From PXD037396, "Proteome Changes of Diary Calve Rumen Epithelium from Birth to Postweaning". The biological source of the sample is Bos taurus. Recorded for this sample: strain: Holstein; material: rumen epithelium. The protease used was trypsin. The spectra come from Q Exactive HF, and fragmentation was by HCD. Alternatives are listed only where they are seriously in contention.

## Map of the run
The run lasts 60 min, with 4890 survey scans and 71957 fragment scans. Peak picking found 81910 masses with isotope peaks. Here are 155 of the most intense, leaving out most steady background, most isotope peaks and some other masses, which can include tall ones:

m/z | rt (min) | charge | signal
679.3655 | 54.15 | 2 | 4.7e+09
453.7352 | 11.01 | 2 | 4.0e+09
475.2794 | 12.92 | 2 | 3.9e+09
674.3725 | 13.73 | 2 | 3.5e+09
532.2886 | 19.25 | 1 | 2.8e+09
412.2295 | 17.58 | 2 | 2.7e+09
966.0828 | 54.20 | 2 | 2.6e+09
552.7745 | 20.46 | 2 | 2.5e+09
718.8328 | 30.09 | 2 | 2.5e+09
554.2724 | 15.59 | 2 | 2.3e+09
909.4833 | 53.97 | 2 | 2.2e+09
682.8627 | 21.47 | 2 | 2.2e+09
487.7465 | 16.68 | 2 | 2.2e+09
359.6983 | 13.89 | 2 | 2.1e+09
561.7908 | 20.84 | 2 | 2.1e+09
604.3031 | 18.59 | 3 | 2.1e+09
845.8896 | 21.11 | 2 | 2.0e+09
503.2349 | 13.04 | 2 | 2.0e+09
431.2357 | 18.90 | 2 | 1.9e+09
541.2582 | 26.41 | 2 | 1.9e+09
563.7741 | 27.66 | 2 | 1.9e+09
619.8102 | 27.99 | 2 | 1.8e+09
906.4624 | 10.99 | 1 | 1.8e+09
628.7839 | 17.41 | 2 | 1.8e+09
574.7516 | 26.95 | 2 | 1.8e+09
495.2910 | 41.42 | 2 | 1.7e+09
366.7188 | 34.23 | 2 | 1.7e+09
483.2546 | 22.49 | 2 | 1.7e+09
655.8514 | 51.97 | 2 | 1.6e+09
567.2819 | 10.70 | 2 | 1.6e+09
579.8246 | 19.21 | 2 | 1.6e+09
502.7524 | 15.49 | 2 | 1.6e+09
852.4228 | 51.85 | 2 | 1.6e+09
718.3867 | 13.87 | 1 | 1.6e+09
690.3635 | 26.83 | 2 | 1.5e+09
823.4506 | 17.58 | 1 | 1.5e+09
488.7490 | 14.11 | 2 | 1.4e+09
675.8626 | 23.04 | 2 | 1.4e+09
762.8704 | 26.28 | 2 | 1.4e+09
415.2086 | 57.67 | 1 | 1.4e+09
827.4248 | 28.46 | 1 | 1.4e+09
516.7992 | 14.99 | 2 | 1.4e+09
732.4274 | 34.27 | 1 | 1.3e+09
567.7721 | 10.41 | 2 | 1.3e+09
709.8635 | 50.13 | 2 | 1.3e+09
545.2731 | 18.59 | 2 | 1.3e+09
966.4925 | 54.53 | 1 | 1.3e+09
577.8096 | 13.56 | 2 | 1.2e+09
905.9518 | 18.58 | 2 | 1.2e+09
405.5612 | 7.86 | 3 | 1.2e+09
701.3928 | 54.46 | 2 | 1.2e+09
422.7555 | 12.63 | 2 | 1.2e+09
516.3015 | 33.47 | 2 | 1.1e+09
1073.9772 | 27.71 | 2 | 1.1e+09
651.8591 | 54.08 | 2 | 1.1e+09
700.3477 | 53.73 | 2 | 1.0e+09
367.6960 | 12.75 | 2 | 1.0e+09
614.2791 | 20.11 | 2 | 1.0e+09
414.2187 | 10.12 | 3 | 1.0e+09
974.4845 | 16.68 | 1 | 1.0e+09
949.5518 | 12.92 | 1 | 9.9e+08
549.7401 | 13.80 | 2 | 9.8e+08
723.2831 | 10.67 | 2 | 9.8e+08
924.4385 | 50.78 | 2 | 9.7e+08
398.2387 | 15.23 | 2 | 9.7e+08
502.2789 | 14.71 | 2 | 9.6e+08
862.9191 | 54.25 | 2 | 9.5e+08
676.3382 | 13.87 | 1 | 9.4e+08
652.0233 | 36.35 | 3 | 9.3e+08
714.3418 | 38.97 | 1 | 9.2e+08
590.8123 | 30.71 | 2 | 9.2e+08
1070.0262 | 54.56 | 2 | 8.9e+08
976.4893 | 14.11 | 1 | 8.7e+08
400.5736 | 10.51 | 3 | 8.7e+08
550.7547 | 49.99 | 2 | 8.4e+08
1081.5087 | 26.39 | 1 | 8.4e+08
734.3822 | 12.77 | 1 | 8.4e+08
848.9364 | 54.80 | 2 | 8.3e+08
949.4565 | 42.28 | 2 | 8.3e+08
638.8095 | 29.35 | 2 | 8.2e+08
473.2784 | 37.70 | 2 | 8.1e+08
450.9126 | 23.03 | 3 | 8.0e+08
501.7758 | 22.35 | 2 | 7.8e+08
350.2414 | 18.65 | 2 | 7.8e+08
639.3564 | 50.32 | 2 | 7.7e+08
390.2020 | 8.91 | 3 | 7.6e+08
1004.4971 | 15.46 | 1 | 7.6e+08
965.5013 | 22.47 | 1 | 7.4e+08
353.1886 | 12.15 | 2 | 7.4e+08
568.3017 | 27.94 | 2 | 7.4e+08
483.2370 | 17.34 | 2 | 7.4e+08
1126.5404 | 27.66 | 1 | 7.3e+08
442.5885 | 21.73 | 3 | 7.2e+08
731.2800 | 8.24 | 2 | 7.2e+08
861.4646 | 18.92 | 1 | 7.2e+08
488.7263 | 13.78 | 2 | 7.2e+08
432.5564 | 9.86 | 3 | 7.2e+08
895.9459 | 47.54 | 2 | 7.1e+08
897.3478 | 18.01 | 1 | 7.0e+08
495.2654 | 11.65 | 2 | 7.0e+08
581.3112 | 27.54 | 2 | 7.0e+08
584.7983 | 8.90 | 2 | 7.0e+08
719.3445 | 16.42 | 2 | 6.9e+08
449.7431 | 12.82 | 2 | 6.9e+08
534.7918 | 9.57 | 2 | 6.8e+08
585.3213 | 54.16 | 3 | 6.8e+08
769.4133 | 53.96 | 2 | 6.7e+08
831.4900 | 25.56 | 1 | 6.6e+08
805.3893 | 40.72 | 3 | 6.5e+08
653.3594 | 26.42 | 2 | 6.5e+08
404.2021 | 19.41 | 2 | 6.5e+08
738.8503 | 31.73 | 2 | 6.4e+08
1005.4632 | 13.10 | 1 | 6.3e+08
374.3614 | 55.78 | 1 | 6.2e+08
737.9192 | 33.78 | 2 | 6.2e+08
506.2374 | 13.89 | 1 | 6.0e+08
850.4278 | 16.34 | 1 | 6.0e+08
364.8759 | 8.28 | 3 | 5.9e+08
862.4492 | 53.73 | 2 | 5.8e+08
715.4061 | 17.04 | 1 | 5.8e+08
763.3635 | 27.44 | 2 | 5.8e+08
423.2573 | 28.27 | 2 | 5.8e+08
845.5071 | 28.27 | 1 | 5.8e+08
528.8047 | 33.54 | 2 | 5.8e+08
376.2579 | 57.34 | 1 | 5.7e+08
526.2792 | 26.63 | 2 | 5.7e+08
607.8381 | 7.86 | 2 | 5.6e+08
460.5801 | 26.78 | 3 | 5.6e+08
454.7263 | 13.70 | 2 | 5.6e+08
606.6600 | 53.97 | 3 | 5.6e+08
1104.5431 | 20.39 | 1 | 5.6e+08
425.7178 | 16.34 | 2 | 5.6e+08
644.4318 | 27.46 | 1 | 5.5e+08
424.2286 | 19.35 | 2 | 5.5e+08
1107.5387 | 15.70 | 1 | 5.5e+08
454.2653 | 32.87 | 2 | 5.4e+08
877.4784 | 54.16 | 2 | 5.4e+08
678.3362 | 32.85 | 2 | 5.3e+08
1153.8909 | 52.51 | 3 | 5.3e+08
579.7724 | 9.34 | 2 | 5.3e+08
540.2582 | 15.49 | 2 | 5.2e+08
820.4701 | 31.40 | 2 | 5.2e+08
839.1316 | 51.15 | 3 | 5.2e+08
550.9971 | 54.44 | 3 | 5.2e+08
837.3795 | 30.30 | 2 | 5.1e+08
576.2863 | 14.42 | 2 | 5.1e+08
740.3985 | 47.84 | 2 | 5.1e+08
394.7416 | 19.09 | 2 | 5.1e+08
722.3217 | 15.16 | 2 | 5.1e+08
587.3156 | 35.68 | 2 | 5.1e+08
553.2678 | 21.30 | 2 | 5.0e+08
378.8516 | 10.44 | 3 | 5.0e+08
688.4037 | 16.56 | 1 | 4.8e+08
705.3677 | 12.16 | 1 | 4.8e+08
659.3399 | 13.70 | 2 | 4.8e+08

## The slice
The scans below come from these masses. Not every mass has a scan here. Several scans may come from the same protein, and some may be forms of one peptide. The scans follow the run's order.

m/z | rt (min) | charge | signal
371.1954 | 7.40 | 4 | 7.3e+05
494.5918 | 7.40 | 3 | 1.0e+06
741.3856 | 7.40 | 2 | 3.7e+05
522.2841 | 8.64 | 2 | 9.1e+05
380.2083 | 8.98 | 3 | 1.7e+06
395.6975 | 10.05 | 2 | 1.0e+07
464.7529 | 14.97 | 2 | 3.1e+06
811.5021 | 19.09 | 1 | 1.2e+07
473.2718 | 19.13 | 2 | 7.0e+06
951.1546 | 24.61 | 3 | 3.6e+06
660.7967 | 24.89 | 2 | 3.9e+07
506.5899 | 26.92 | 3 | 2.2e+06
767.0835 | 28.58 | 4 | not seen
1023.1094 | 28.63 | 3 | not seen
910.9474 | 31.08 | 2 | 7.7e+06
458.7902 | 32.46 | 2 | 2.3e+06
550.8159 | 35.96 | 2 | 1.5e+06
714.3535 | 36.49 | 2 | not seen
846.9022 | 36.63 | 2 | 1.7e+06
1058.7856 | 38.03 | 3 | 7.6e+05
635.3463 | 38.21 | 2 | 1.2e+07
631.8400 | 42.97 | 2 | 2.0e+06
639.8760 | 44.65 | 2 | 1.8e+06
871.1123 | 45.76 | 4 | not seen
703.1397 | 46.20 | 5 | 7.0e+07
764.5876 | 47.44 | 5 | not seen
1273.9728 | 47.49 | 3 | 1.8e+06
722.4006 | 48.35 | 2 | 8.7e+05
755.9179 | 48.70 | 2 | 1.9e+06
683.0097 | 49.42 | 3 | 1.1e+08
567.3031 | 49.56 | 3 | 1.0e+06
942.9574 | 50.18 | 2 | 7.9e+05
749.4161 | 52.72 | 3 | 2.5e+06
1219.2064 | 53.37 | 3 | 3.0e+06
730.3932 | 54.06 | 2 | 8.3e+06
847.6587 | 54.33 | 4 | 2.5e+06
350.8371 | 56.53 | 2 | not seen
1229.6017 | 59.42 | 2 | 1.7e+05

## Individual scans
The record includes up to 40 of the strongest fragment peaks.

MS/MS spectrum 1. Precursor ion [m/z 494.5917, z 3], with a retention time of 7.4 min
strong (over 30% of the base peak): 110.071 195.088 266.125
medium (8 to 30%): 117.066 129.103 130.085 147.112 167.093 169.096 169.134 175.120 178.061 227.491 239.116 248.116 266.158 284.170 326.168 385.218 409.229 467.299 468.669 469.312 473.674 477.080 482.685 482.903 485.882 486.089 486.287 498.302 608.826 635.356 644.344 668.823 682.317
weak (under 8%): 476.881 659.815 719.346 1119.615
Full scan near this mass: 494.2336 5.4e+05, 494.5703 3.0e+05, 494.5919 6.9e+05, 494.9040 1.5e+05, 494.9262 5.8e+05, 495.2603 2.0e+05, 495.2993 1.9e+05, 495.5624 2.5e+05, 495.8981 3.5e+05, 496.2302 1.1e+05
Fragment annotation: y1+ +K at 147.112, y2+ +H at 284.170, y3+ +T at 385.218, y4+ +I at 498.302, y5+ +H at 635.356, y10++ at 608.826, y11++ +A at 644.344, b2+ +GH at 195.088, b3+ +A at 266.125, b7+ at 719.346, y1-H2O+ at 129.103, y1-NH3+ at 130.085, b3-H2O+ at 248.116, b12-NH3++ at 659.815, a2+ at 167.093, int. AP at 169.096, int. TH at 239.116, int. PVE at 326.168, H immonium at 110.071
Top hit: GHAPVEQQHITHK (99%)
Protein: VWFA and cache domain-containing protein 1 (CACHD1, F1N4N7)

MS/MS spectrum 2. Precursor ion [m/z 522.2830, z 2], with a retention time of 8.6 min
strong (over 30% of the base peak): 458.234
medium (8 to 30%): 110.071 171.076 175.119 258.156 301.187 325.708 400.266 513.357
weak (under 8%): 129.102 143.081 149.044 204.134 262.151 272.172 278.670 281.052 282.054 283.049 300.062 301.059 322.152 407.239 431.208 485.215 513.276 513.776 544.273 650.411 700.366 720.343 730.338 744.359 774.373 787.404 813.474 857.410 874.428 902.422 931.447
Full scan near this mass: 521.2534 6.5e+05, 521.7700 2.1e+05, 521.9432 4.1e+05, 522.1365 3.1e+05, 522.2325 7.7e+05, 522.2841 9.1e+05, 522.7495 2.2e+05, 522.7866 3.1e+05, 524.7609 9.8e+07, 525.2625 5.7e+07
Fragment annotation: y1+ +R at 175.119, y2+ +P at 272.172, y3+ +K at 400.266, y4+ +I at 513.357, y5+ +H at 650.411, y5++ at 325.708, y6+ +Y at 813.474, y6++ at 407.239, precursor-H2O++ at 513.276, precursor-NH3++ at 513.776, H immonium at 110.071
Top hit: ETYHIKPR (99%)
Protein: Peroxisomal bifunctional enzyme (EHHADH, A0AAA9SND8)

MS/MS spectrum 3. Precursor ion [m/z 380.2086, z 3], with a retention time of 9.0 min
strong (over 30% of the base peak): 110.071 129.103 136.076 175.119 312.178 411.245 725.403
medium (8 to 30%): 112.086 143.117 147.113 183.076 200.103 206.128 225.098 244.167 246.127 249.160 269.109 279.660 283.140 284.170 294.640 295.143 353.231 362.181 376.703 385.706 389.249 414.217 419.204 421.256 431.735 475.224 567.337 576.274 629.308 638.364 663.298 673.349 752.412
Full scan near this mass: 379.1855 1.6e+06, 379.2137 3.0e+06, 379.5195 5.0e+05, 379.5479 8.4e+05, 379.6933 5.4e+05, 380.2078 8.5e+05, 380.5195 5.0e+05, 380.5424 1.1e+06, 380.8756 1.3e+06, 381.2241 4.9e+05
Fragment annotation: y1+ +R at 175.119, y2+ +H at 312.178, y3+ +V at 411.245, y3++ at 206.128, y5+ +GV at 567.337, y5++ at 284.170, y6+ +A at 638.364, y7+ +S at 725.403, y8++ +H at 431.735, b3+ +YIH at 414.217, b6+ +SAG at 629.308, a2+ at 249.160, int. HS at 225.098, H immonium at 110.071, R-NH3 immonium at 112.086, Y immonium at 136.076
Top hit: YIHSAGVVHR (99%)
Protein: Mitogen-activated protein kinase 13 (MAPK13, Q3T0N5)

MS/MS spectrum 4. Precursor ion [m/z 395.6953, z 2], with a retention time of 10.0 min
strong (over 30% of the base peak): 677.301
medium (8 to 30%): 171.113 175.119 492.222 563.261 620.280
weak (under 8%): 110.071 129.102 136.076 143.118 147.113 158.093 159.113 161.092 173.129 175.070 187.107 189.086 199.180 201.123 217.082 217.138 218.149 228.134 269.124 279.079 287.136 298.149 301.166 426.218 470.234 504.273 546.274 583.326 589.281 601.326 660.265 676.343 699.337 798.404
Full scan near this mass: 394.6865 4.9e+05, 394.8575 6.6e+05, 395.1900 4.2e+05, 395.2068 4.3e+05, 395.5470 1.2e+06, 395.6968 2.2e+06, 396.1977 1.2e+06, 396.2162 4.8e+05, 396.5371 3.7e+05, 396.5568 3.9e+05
Fragment annotation: y1+ +R at 175.119, y4+ +GME at 492.222, y5+ +A at 563.261, y6+ +G at 620.280, y7+ +G at 677.301, b2+ +IG at 171.113, b3+ +G at 228.134, y1-NH3+ at 158.093, y2-NH3+ at 287.136, a2+ at 143.118
Top hit: IGGAGMER (99%)
Protein: Heterogeneous nuclear ribonucleoprotein M (HNRNPM, A0A3Q1MJD5)

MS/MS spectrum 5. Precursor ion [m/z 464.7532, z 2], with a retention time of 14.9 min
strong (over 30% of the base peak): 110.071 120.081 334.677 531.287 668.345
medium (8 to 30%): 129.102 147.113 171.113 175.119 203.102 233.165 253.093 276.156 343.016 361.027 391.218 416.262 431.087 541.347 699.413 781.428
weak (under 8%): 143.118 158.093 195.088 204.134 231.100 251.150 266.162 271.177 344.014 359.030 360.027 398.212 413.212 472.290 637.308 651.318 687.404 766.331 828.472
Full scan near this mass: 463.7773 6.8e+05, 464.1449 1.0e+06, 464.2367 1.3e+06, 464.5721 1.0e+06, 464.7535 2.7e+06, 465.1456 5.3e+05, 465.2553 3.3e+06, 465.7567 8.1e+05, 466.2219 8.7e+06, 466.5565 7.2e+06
Fragment annotation: y1+ +R at 175.119, y3+ +QL at 416.262, y4+ +D at 531.287, y5+ +H at 668.345, y5++ at 334.677, y6+ +L at 781.428, y6++ at 391.218, y1-NH3+ at 158.093, y2-NH3+ at 271.177, y5-NH3+ at 651.318, a2+ at 233.165, int. LH at 251.150, int. HD at 253.093, H immonium at 110.071, F immonium at 120.081
Top hit: FLHDQLR (99%)
Protein: Small glutamine-rich tetratricopeptide repeat-containing protein alpha (SGTA, Q32LM2)

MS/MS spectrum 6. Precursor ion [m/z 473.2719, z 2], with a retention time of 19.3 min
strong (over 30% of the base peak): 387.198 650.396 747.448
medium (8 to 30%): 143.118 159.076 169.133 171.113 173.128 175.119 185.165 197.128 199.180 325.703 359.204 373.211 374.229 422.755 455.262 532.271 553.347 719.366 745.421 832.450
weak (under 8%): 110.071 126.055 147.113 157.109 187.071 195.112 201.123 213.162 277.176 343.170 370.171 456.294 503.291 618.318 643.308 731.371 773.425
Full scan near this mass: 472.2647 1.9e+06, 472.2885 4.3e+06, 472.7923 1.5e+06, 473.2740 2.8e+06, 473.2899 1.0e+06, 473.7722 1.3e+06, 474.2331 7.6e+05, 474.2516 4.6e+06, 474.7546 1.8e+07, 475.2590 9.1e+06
Fragment annotation: y1+ +R at 175.119, y4+ +SIQ at 503.291, y5+ +D at 618.318, y6+ +T at 719.366, y7+ +L at 832.450, y1-H2O+ at 157.109, a2+ at 199.180
Top hit: ILTDSIQR (90%)
Protein: Endoplasmic reticulum metallopeptidase 1 (ERMP1, F1MI95)
Looks chimeric with: VPPPPPIAR (2+), giving b2+ at 197.128, y4+ at 456.294, y5+ at 553.347, y6+ at 650.396, y7+ at 747.448

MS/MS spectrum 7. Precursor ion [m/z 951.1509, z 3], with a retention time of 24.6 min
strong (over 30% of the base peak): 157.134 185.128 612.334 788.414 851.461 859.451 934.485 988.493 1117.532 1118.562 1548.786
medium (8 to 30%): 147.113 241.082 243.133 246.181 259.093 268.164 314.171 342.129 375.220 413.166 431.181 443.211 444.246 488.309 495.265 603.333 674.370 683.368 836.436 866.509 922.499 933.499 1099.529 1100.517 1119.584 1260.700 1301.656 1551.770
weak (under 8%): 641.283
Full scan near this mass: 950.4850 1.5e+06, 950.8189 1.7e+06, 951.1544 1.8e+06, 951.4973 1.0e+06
Fragment annotation: none
Top hit: unknown

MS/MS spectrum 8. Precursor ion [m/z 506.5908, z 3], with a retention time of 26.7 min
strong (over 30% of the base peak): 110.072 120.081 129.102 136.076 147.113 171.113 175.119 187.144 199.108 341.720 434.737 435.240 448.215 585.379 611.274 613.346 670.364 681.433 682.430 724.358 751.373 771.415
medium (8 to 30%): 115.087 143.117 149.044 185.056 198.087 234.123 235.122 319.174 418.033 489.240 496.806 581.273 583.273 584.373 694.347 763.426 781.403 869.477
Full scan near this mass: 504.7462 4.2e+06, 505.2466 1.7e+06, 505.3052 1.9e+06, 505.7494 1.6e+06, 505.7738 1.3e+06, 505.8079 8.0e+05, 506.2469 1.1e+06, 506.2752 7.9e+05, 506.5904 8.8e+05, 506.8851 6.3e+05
Fragment annotation: y1+ +R at 175.119, y3+ +SG at 319.174, y4+ +E at 448.215, y5+ +Y at 611.274, y6+ +L at 724.358, b5+ at 583.273, H immonium at 110.072, Y immonium at 136.076
Top hit: VHC[Carbamidomethyl]VSPLLYESGR selected as M+1 (99%)
Protein: Sushi domain containing 2 (SUSD2, F1MSE7)

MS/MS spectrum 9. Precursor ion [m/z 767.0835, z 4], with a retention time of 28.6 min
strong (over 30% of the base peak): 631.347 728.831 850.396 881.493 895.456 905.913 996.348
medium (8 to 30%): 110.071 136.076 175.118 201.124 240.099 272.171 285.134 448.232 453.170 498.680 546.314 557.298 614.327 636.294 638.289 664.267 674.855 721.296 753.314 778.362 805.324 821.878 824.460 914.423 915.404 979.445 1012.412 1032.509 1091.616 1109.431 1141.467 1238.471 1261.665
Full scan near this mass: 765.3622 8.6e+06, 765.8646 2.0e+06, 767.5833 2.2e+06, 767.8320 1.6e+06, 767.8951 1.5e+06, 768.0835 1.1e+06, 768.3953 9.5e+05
Fragment annotation: y1+ +R at 175.118, y8+ at 895.456, y8++ at 448.232, y9+ +H at 1032.509, y12++ +C[Carbamidomethyl]TY at 728.831, y13++ +V at 778.362, y14++ +S at 821.878, y15++ +G at 850.396, y16++ +Q at 914.423, b2+ +FH at 285.134, b5+ +TDY at 664.267, b6+ +G at 721.296, b8+ +C[Carbamidomethyl]D at 996.348, b8++ at 498.680, b9+ +L at 1109.431, b10+ +E at 1238.471, b14++ at 805.324, y16-NH3++ at 905.913, H immonium at 110.071, Y immonium at 136.076
Top hit: FHTDYGC[Carbamidomethyl]DLEQGSVC[Carbamidomethyl]TYHPGAVHC[Carbamidomethyl]VR (99%)
Protein: Sushi domain containing 2 (SUSD2, F1MSE7)

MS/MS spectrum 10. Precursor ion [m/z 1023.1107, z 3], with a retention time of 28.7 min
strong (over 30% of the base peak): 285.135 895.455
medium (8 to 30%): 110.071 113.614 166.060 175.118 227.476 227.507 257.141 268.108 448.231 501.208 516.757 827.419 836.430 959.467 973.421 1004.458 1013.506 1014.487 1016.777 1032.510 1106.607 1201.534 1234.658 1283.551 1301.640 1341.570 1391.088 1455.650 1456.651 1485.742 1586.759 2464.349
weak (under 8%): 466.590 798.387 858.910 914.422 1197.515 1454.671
Fragment annotation: y1+ +R at 175.118, y8+ at 895.455, y8++ at 448.231, y9+ +H at 1032.510, y9++ at 516.757, y12+ +C[Carbamidomethyl]TY at 1456.651, y16++ at 914.422, y21++ at 1201.534, y24++ +TDY at 1391.088, y25+++ +H at 973.421, b2+ +FH at 285.135, b4+ +TD at 501.208, a2+ at 257.141, precursor-NH3+++ at 1016.777, H immonium at 110.071
Top hit: FHTDYGC[Carbamidomethyl]DLEQGSVC[Carbamidomethyl]TYHPGAVHC[Carbamidomethyl]VR selected as M+2 (90%)
Protein: Sushi domain containing 2 (SUSD2, F1MSE7)

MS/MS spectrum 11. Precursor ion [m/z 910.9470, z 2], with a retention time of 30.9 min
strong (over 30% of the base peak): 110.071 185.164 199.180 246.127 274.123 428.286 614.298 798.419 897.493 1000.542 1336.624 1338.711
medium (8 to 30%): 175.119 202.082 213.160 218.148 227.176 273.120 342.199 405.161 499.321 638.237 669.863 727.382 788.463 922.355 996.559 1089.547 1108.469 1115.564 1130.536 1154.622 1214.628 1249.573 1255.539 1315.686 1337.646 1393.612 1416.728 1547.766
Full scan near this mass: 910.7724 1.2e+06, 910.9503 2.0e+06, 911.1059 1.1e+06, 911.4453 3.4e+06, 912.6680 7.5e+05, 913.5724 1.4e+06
Fragment annotation: y7+ at 788.463, y9+ +PD at 1000.542, y10+ +D at 1115.564, y11+ +V at 1214.628, y12+ +T at 1315.686, y13+ +T at 1416.728, y14+ +M at 1547.766, b2+ +C[Carbamidomethyl]I at 274.123, b3+ +M at 405.161, a2+ at 246.127
Top hit: C[Carbamidomethyl]IMTTVDPDTGVIDRK (90%)
Protein: Mitochondrial amidoxime reducing component 2 (MTARC2, Q1LZH1)

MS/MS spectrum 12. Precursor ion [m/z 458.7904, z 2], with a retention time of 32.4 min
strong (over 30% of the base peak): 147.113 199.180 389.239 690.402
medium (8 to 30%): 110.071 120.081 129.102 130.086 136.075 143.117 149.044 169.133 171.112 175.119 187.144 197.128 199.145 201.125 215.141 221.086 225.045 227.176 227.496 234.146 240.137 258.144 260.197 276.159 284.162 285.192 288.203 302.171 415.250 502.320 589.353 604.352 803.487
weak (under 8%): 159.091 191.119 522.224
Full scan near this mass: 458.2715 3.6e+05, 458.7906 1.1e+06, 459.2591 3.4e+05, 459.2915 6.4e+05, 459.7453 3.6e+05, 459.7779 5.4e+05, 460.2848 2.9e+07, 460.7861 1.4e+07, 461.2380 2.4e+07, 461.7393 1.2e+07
Fragment annotation: y1+ +K at 147.113, y2+ +E at 276.159, y3+ +L at 389.239, y4+ +I at 502.320, y5+ +S at 589.353, y6+ +T at 690.402, y7+ +I at 803.487, b2+ +II at 227.176, b4+ +TS at 415.250, y1-H2O+ at 129.102, y1-NH3+ at 130.086, y2-H2O+ at 258.144, a2+ at 199.180, int. SI at 201.125, int. ITS-H2O at 284.162, int. ITS at 302.171
Top hit: IITSILEK (98%)
Protein: Peroxisomal bifunctional enzyme (EHHADH, A0AAA9SND8)

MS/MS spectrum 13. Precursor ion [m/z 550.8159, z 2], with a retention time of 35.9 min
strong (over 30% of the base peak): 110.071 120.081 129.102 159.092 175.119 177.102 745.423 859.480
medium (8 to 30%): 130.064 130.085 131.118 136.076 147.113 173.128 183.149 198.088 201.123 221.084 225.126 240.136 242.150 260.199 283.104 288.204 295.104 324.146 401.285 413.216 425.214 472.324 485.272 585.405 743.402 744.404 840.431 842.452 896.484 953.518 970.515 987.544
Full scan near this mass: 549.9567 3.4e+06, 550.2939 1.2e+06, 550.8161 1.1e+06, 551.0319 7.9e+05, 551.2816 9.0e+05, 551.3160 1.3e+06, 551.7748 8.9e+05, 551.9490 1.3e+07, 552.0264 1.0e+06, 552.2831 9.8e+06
Fragment annotation: y1+ +R at 175.119, y2+ +I at 288.204, y3+ +L at 401.285, y4+ +A at 472.324, y5+ +L at 585.405, y7+ +NC[Carbamidomethyl] at 859.480, y8+ +Q at 987.544, b2+ +LQ at 242.150, y7-NH3+ at 842.452, y8-NH3+ at 970.515, b2-NH3+ at 225.126
Top hit: LQNC[Carbamidomethyl]LALIR (99%)
Protein: Peroxisomal bifunctional enzyme (EHHADH, A0AAA9SND8)

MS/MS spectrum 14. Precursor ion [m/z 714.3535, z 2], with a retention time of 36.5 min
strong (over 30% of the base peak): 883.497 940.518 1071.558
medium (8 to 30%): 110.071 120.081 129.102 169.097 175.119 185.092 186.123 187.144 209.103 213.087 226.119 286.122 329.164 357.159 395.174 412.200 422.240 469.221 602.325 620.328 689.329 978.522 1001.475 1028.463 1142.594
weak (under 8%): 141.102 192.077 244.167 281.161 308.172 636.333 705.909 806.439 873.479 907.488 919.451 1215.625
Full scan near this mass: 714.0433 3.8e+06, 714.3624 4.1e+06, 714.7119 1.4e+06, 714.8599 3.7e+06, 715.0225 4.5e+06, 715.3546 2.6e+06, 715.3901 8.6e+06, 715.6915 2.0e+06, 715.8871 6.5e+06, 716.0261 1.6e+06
Fragment annotation: y1+ +R at 175.119, y6+ at 602.325, y9+ +PAL at 883.497, y10+ +G at 940.518, y11+ +M at 1071.558, y12+ +A at 1142.594, y13++ +P at 620.328, b3+ +MGP at 286.122, b4+ +A at 357.159, a4+ at 329.164, int. PA-CO at 141.102, int. PA at 169.097, int. GPA at 226.119
Top hit: MGPAMGPALGAGIER (90%)
Protein: Heterogeneous nuclear ribonucleoprotein M (HNRNPM, A0A3Q1MJD5)
Looks chimeric with: AHVGKPAPEFQATAVVDGAFK (3+), giving b2+ at 209.103, b3+ at 308.172, y4+ at 422.240, y6+ at 636.333, y8+ at 806.439, y9+ at 907.488, y10+ at 978.522

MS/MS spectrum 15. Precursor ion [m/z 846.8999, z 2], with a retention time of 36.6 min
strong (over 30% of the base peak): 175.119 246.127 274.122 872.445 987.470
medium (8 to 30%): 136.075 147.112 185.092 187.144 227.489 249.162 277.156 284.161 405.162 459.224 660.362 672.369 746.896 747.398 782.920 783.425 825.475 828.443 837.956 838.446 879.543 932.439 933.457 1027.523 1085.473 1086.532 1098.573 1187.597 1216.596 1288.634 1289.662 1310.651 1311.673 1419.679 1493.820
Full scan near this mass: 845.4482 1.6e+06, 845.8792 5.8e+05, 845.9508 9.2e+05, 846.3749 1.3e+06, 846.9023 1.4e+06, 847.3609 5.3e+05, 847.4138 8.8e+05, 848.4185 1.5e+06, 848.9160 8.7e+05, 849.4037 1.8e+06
Relative to scan 11, this peptide measures about 128.09 Da lighter. The peaks in common include scan 11's b2+ and b3+. Moved by the same mass: scan 11's y7+ to 660.362 (y6+ here), y9+ to 872.445 (y8+ here), y10+ to 987.470 (y9+ here), y11+ to 1086.532 (y10+ here), y12+ to 1187.597 (y11+ here).
Fragment annotation: y1+ +R at 175.119, y6+ at 660.362, y8+ +PD at 872.445, y9+ +D at 987.470, y10+ +V at 1086.532, y11+ +T at 1187.597, y12+ +T at 1288.634, y13+ +M at 1419.679, b2+ +C[Carbamidomethyl]I at 274.122, b3+ +M at 405.162, a2+ at 246.127
Top hit: C[Carbamidomethyl]IMTTVDPDTGVIDR (99%)
Protein: Mitochondrial amidoxime reducing component 2 (MTARC2, Q1LZH1)

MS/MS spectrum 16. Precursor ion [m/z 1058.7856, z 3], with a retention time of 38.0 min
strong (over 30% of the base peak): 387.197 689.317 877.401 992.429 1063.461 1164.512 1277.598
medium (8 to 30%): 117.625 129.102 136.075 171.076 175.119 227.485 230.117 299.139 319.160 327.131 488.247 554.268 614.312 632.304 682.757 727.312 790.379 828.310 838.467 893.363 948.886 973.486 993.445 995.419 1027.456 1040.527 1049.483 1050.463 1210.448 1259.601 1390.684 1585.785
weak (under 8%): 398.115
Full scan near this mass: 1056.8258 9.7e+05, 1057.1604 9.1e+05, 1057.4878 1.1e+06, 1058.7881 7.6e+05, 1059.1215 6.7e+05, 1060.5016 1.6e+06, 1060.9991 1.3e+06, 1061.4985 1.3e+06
Fragment annotation: y1+ +R at 175.119, y3+ +PD at 387.197, y4+ +T at 488.247, y6+ +GS at 632.304, y7+ +G at 689.317, y8+ +T at 790.379, y9+ +S at 877.401, y10+ +D at 992.429, y11+ +A at 1063.461, y12+ +T at 1164.512, y13+ +L at 1277.598, y14+ +L at 1390.684, b2+ +YY at 327.131, b6+ at 727.312, b9+ +C[Carbamidomethyl]C[Carbamidomethyl]Y at 1210.448, y13-H2O+ at 1259.601, a2+ at 299.139, Y immonium at 136.075
Top hit: YYSGQQC[Carbamidomethyl]C[Carbamidomethyl]YTADGTQLLTADSTGGSTPDR selected as M+1 (99%)
Protein: Sushi domain containing 2 (SUSD2, F1MSE7)

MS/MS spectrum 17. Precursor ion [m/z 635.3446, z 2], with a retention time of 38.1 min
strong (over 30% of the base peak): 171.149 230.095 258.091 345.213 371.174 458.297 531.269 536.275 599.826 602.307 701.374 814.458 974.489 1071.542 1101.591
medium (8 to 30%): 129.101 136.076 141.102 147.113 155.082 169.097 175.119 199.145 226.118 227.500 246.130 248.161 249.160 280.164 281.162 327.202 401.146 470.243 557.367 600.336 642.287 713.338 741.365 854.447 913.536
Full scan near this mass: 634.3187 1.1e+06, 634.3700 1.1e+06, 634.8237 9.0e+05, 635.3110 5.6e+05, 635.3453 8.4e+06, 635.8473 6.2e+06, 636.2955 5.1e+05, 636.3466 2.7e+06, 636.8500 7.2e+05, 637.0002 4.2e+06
Fragment annotation: y1+ +K at 147.113, y2+ +T at 248.161, y3+ +P at 345.213, y4+ +L at 458.297, y5+ +V at 557.367, y8+ +DQL at 913.536, y10+ +GM at 1101.591, y11++ +P at 599.826, b2+ +AP at 169.097, b3+ +G at 226.118, y1-H2O+ at 129.101, y3-H2O+ at 327.202, a2+ at 141.102, int. PGMD at 401.146, int. PGMDQL at 642.287
Top hit: APGMDQLVLPTK (99%)
Protein: Mitochondrial amidoxime reducing component 2 (MTARC2, Q1LZH1)

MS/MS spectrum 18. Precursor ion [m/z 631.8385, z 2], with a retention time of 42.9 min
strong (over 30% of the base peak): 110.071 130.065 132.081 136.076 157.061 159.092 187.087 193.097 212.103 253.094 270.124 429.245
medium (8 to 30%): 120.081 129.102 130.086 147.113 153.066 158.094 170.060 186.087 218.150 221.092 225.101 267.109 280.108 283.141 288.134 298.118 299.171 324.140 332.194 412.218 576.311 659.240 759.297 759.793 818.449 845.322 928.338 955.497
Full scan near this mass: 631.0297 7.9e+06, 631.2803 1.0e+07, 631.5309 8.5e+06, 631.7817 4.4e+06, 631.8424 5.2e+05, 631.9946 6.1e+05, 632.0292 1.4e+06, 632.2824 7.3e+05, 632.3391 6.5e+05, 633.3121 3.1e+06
Fragment annotation: y1+ +K at 147.113, b2+ +NA at 186.087, b3+ +L at 299.171, y1-H2O+ at 129.102, y1-NH3+ at 130.086, a2+ at 158.094, F immonium at 120.081
Top hit: NALFAITGVDNK (90%)
Protein: Gastric triacylglycerol lipase (LIPF, Q29458)

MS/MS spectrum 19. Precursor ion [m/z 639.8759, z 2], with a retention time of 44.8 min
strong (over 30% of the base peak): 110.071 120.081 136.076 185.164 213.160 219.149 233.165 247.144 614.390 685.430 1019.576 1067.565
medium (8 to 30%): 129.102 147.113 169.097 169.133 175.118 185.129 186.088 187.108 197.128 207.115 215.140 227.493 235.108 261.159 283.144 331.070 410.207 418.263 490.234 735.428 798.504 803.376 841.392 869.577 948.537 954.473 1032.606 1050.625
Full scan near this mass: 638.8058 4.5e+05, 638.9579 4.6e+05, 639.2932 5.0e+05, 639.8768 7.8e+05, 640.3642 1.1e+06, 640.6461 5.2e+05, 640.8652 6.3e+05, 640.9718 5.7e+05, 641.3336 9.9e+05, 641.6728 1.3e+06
Fragment annotation: y1+ +K at 147.113, y4+ +ATV at 418.263, y6+ +PV at 614.390, y7+ +A at 685.430, y8+ +L at 798.504, y10+ +YA at 1032.606, b2+ +VF at 247.144, b3+ +Y at 410.207, y1-H2O+ at 129.102, a2+ at 219.149, F immonium at 120.081, Y immonium at 136.076
Top hit: VFYALAPVATVK (99%)
Protein: Gastric triacylglycerol lipase (LIPF, Q29458)

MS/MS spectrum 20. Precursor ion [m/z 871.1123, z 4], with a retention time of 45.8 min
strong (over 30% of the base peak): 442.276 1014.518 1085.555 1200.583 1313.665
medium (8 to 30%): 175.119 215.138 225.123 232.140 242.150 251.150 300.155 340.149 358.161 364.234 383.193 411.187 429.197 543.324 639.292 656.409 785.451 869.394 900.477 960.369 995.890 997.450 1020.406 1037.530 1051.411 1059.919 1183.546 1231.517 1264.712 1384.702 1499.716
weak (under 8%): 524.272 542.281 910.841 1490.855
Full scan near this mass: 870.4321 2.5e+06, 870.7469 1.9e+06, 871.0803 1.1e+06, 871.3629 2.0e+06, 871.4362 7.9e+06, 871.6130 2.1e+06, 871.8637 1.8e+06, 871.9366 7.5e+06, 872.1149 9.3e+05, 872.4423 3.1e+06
Fragment annotation: y1+ +R at 175.119, y14++ at 910.841, y15++ +V at 960.369, y16++ +A at 995.890, y17++ +Q at 1059.919, b2+ +LQ at 242.150, b9+ at 1020.406, b21++ at 1231.517, y17-NH3++ at 1051.411, b2-NH3+ at 225.123
Top hit: LQSGAWGC[Carbamidomethyl]C[Carbamidomethyl]PFVQAVC[Carbamidomethyl]C[Carbamidomethyl]EDHVHC[Carbamidomethyl]C[Carbamidomethyl]PSGFR (90%)
Protein: Progranulin (GRN, E1BHY6)

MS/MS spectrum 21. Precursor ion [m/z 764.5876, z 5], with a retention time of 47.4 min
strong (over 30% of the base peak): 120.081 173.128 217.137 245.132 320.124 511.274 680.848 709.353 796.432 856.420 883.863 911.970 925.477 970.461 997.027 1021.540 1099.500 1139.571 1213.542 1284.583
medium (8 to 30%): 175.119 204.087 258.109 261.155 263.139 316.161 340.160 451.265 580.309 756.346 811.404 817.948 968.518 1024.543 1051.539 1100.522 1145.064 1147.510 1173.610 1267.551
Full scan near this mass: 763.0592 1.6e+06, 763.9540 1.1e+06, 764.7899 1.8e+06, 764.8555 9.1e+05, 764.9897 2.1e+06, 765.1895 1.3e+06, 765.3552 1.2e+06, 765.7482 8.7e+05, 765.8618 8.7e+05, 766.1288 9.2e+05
Fragment annotation: y2+ +NK at 261.155, y7+ at 811.404, y9+ +PI at 1021.540, y9++ at 511.274, y13++ at 680.848, b3+ +GDF at 320.124, b22++ at 1145.064, int. PGGQ at 340.160, F immonium at 120.081
Top hit: GDFFPPERPQQLPHGLGGIGMGLGPGGQPIDANHLNK (60%)
Protein: Heterogeneous nuclear ribonucleoprotein M (HNRNPM, A0A3Q1MJD5), if the peptide is right

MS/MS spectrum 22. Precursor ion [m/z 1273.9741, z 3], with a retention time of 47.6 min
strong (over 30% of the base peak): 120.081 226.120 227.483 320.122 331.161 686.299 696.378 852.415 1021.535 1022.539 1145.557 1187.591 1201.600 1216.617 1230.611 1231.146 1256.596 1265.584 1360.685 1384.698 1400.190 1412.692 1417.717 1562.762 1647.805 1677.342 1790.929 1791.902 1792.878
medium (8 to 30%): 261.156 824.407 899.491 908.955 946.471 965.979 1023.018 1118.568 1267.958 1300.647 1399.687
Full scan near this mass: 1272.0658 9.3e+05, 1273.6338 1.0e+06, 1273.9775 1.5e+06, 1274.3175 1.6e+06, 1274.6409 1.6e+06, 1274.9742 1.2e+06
Fragment annotation: y2+ +NK at 261.156, y6+ at 696.378, y9+ +PID at 1021.535, y13+ at 1360.685, y14+ +G at 1417.717, b3+ +GDF at 320.122, b12+ at 1412.692, b15++ +PHG at 852.415, b16++ +L at 908.955, b18++ +GG at 965.979, b23++ at 1201.600, b28++ at 1399.687, a12+ at 1384.698, precursor-NH3+++ at 1267.958, int. PQ at 226.120, F immonium at 120.081, y9+ isotope at 1022.539, b28++ isotope at 1400.190
Top hit: GDFFPPERPQQLPHGLGGIGMGLGPGGQPIDANHLNK selected as M+1 (30%)
Protein: Heterogeneous nuclear ribonucleoprotein M (HNRNPM, A0A3Q1MJD5), if the peptide is right

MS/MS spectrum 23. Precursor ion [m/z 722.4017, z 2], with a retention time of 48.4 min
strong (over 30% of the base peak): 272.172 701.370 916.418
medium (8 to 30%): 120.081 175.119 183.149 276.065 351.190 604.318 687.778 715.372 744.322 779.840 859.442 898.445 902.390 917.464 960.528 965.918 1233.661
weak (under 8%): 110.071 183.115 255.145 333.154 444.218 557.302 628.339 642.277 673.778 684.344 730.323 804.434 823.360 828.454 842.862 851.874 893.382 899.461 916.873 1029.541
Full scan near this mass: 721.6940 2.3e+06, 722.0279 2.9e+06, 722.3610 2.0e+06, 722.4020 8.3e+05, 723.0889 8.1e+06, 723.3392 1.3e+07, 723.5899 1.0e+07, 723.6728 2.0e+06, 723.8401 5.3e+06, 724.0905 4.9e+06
Fragment annotation: y1+ +R at 175.119, y8+ at 804.434, y10+ +GV at 960.528, y13+ +SSV at 1233.661, a2+ at 183.149
Top hit: PISSVGVLGLGTMGR (70%)
Protein: Peroxisomal bifunctional enzyme (EHHADH, A0AAA9SND8), if the peptide is right

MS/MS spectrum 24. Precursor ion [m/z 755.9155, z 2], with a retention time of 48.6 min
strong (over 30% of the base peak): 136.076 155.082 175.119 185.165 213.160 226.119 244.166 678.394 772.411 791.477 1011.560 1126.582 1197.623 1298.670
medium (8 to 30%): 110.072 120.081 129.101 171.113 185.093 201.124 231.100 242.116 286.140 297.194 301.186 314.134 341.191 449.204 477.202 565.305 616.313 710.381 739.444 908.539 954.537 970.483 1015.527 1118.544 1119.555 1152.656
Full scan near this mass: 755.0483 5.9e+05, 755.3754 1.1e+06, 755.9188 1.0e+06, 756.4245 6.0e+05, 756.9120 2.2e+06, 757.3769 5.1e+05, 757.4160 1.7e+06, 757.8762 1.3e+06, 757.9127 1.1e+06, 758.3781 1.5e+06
Fragment annotation: y1+ +R at 175.119, y4+ +QVY at 565.305, y5+ +L at 678.394, y6+ +I at 791.477, y7+ +Y at 954.537, y8+ +G at 1011.560, y9+ +D at 1126.582, y10+ +A at 1197.623, y11+ +T at 1298.670, b2+ +VI at 213.160, a2+ at 185.165, int. DGYI at 449.204, Y immonium at 136.076
Top hit: VITADGYILQVYR (99%)
Protein: Gastric triacylglycerol lipase (LIPF, Q29458)

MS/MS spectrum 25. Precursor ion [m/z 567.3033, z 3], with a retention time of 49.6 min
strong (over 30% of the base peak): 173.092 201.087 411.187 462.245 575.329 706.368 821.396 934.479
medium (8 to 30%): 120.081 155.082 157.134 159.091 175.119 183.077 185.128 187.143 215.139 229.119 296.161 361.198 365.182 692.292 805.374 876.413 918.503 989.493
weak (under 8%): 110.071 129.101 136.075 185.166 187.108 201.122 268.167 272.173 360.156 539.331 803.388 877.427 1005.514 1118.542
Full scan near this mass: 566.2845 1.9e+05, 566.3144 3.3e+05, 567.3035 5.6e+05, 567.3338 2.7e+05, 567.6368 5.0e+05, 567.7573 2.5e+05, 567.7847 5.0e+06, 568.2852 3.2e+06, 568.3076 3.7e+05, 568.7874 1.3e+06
Fragment annotation: y1+ +R at 175.119, y5+ at 692.292, y6+ +L at 805.374, y7+ +A at 876.413, y8+ +L at 989.493, y9+ +E at 1118.542, b2+ +LA at 185.128, a2+ at 157.134, H immonium at 110.071, Y immonium at 136.075
Top hit: LALGGGLELALGC[Carbamidomethyl]HYR (90%)
Protein: Peroxisomal bifunctional enzyme (EHHADH, A0AAA9SND8)
Looks chimeric with: EALDMLTWR (2+), giving b2+ at 201.087, y2+ at 361.198, y3+ at 462.245, y4+ at 575.329, y5+ at 706.368, y6+ at 821.396, y7+ at 934.479, y8+ at 1005.514

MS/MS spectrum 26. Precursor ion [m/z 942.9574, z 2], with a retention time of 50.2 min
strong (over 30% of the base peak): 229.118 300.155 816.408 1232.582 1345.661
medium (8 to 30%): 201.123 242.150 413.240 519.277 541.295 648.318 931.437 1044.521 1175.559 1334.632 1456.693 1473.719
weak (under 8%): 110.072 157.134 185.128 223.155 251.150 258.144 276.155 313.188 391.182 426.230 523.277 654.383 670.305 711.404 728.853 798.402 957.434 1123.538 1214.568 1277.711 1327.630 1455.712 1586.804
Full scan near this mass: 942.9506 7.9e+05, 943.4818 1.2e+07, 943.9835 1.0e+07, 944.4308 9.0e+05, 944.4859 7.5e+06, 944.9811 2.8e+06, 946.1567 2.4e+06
Fragment annotation: y10+ at 1123.538, y12+ +PN at 1334.632, b2+ +HL at 251.150, b5+ +NWP at 648.318, b11-NH3+ at 1214.568, b12-NH3+ at 1327.630, a2+ at 223.155, H immonium at 110.072
Top hit: HLNWPNPADSVIC[Carbamidomethyl]SFK (90%)
Protein: Sushi domain containing 2 (SUSD2, F1MSE7)
Looks chimeric with: DLAIQLGMLDPAEKDEK (2+), giving b2+ at 229.118, y2+ at 276.155, b3+ at 300.155, y3+ at 391.182, b4+ at 413.240, y4+ at 519.277, b5+ at 541.295, b6+ at 654.383, b7+ at 711.404, y7+ at 816.408, y8+ at 931.437, y9+ at 1044.521, y10+ at 1175.559, y11+ at 1232.582, y12+ at 1345.661, y13+ at 1473.719, y14+ at 1586.804

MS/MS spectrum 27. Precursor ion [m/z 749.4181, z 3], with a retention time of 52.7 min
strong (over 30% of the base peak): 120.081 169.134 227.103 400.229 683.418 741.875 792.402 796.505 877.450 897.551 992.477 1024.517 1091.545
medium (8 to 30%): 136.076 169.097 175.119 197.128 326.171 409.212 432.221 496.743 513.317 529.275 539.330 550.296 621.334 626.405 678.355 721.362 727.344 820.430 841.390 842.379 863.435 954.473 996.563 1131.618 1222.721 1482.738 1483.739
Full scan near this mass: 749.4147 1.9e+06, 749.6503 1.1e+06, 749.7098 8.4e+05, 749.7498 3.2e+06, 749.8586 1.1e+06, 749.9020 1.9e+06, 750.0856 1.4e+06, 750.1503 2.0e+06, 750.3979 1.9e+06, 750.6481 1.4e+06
Fragment annotation: y1+ +R at 175.119, y4+ +PGA at 400.229, y5+ +L at 513.317, y6+ +I at 626.405, y7+ +G at 683.418, y8+ +L at 796.505, y9+ +T at 897.551, y12+ +PEV at 1222.721, b7+ at 721.362, b8+ +V at 820.430, b9+ +G at 877.450, b10+ +F at 1024.517, int. PE at 227.103, int. PEV at 326.171, int. QVGF at 432.221, F immonium at 120.081
Top hit: IAHAEAQVGFPEVTLGILPGAR (99%)
Protein: Peroxisomal bifunctional enzyme (EHHADH, A0AAA9SND8)
Looks chimeric with: HIADLAGNAEVILPVPAFNVINGGSHAGNK (4+), giving b5+ at 550.296, b6+ at 621.334, b7+ at 678.355, y8+ at 727.344, b8+ at 792.402, y9+ at 841.390, b9+ at 863.435, y10+ at 954.473, b10+ at 992.477, b11+ at 1091.545, y15+ at 1482.738

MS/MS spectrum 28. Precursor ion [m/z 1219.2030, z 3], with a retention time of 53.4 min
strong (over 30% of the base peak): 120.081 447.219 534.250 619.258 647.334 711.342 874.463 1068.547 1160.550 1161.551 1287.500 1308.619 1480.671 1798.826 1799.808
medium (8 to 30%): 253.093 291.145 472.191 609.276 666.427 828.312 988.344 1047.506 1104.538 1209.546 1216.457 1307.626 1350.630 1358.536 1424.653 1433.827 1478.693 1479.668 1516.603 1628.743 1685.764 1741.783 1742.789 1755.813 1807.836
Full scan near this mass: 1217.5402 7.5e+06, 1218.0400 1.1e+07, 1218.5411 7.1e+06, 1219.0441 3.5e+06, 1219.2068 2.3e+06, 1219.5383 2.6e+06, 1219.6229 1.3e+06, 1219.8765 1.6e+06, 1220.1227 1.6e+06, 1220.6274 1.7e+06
Fragment annotation: y7+ at 828.312, y8+ +C[Carbamidomethyl] at 988.344, y10+ +DL at 1216.457, y11+ +A at 1287.500, y12+ +A at 1358.536, y14+ +SA at 1516.603, b2+ +HD at 253.093, b6+ at 711.342, b9+ +PLF at 1068.547, b16+ at 1755.813, F immonium at 120.081
Top hit: HDPTFLPLFPEESSASPSQASAAADLC[Carbamidomethyl]GDDSFC[Carbamidomethyl]K selected as M+1 (85%); or HDPTFLPLFPEESSASPSQ[Deamidated]ASAAADLC[Carbamidomethyl]GDDSFC[Carbamidomethyl]K (5%)
The extra dalton could be deamidation or an isotope peak.
Protein: Sushi domain containing 2 (SUSD2, F1MSE7)

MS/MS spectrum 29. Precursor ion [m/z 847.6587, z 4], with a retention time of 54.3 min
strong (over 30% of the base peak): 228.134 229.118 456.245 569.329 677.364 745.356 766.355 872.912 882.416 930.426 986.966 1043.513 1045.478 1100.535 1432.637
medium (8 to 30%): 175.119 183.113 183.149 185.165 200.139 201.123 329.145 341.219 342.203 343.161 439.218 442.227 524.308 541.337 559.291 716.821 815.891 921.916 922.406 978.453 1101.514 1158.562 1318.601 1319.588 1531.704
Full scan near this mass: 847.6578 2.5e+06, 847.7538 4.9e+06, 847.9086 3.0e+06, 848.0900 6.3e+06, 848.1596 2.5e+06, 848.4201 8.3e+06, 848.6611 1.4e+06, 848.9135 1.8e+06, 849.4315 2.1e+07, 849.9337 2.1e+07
Fragment annotation: y1+ +R at 175.119, a2+ at 185.165
Top hit: LVDPLGEMLAASWEEHATC[Carbamidomethyl]LANAEEQHLPR (60%)
Protein: Phosphoacetylglucosamine mutase (PGM3, A0A3Q1LUV2), if the peptide is right
Looks chimeric with: LDINLLDNVVNC[Carbamidomethyl]LYHGEGAQQR (3+), giving b2+ at 229.118, b3+ at 342.203, b4+ at 456.245, y5+ at 559.291, b5+ at 569.329, y7+ at 745.356, y8+ at 882.416, y9+ at 1045.478, y10+ at 1158.562, y11+ at 1318.601, y12+ at 1432.637, y13+ at 1531.704

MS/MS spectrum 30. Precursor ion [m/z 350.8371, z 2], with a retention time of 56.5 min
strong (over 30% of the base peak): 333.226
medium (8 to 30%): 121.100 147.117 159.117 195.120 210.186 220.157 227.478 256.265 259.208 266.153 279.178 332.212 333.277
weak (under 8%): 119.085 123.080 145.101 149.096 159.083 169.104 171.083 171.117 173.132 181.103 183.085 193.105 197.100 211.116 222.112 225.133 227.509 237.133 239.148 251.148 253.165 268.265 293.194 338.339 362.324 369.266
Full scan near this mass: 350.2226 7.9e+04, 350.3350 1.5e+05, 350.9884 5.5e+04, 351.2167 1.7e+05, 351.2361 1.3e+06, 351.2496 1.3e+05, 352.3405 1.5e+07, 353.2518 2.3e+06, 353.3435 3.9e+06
Fragment annotation: none
Top hit: no peptide assigned

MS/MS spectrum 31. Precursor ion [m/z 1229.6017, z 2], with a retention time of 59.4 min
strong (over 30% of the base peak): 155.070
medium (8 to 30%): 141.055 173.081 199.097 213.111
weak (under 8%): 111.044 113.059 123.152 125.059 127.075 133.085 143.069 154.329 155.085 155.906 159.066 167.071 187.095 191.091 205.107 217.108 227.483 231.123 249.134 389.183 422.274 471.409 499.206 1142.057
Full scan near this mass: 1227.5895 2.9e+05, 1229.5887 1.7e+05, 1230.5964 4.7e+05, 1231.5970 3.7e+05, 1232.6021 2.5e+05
Fragment annotation: none
Top hit: unknown

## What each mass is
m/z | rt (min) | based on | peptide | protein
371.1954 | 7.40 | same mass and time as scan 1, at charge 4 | GHAPVEQQHITHK | CACHD1
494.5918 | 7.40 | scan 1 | GHAPVEQQHITHK | CACHD1
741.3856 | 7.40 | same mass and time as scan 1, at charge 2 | GHAPVEQQHITHK | CACHD1
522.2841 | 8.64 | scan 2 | ETYHIKPR | EHHADH
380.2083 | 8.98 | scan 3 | YIHSAGVVHR | MAPK13
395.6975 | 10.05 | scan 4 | IGGAGMER | HNRNPM
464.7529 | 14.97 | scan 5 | FLHDQLR | SGTA
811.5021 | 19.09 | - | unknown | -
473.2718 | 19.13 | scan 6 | ILTDSIQR | ERMP1
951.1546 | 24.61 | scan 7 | unknown | -
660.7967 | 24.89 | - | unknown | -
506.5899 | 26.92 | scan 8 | VHC[Carbamidomethyl]VSPLLYESGR selected as M+1 | SUSD2
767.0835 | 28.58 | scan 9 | FHTDYGC[Carbamidomethyl]DLEQGSVC[Carbamidomethyl]TYHPGAVHC[Carbamidomethyl]VR | SUSD2
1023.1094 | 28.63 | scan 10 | FHTDYGC[Carbamidomethyl]DLEQGSVC[Carbamidomethyl]TYHPGAVHC[Carbamidomethyl]VR selected as M+2 | SUSD2
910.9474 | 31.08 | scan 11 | C[Carbamidomethyl]IMTTVDPDTGVIDRK | MTARC2
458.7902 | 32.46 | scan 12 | IITSILEK | EHHADH
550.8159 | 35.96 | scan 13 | LQNC[Carbamidomethyl]LALIR | EHHADH
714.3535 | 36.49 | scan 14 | MGPAMGPALGAGIER | HNRNPM
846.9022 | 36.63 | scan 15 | C[Carbamidomethyl]IMTTVDPDTGVIDR | MTARC2
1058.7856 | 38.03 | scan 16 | YYSGQQC[Carbamidomethyl]C[Carbamidomethyl]YTADGTQLLTADSTGGSTPDR selected as M+1 | SUSD2
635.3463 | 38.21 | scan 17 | APGMDQLVLPTK | MTARC2
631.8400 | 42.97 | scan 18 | NALFAITGVDNK | LIPF
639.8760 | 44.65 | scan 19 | VFYALAPVATVK | LIPF
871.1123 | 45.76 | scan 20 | LQSGAWGC[Carbamidomethyl]C[Carbamidomethyl]PFVQAVC[Carbamidomethyl]C[Carbamidomethyl]EDHVHC[Carbamidomethyl]C[Carbamidomethyl]PSGFR | GRN
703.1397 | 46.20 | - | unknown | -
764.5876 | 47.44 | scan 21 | GDFFPPERPQQLPHGLGGIGMGLGPGGQPIDANHLNK (uncertain) | HNRNPM, if the peptide is right
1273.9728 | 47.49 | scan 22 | GDFFPPERPQQLPHGLGGIGMGLGPGGQPIDANHLNK selected as M+1 (only a guess) | HNRNPM, if the peptide is right
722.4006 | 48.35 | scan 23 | PISSVGVLGLGTMGR (uncertain) | EHHADH, if the peptide is right
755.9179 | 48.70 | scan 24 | VITADGYILQVYR | LIPF
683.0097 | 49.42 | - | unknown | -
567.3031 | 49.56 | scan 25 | LALGGGLELALGC[Carbamidomethyl]HYR | EHHADH
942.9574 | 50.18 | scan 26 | HLNWPNPADSVIC[Carbamidomethyl]SFK | SUSD2
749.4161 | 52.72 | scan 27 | IAHAEAQVGFPEVTLGILPGAR | EHHADH
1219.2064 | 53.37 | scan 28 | HDPTFLPLFPEESSASPSQASAAADLC[Carbamidomethyl]GDDSFC[Carbamidomethyl]K selected as M+1 | SUSD2
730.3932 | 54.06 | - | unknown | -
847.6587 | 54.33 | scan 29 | LVDPLGEMLAASWEEHATC[Carbamidomethyl]LANAEEQHLPR (uncertain) | PGM3, if the peptide is right
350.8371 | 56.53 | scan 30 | unknown | -
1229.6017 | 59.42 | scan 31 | unknown | -

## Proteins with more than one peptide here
- Scans 2, 12, 13, 25 and 27: 5 peptides of Peroxisomal bifunctional enzyme (EHHADH, A0AAA9SND8). These scans cover residues 7-15, 97-134, 339-346 and 605-612 of its 723 residues. Scan 23 may belong here too.
- Scans 4 and 14: 2 peptides of Heterogeneous nuclear ribonucleoprotein M (HNRNPM, A0A3Q1MJD5). These scans cover residues 411-418 and 592-606 of its 730 residues. Scans 21 and 22 may belong here too.
- Scans 8, 9, 10, 16, 26 and 28: 5 peptides of Sushi domain containing 2 (SUSD2, F1MSE7). These scans cover residues 108-123, 138-150, 352-377, 385-413 and 682-715 of its 847 residues.
- Scans 11, 15 and 17: 3 peptides of Mitochondrial amidoxime reducing component 2 (MTARC2, Q1LZH1). These scans cover residues 127-138 and 272-287 of its 336 residues.
- Scans 18, 19 and 24: 3 peptides of Gastric triacylglycerol lipase (LIPF, Q29458). These scans cover residues 50-62, 193-204 and 256-267 of its 397 residues.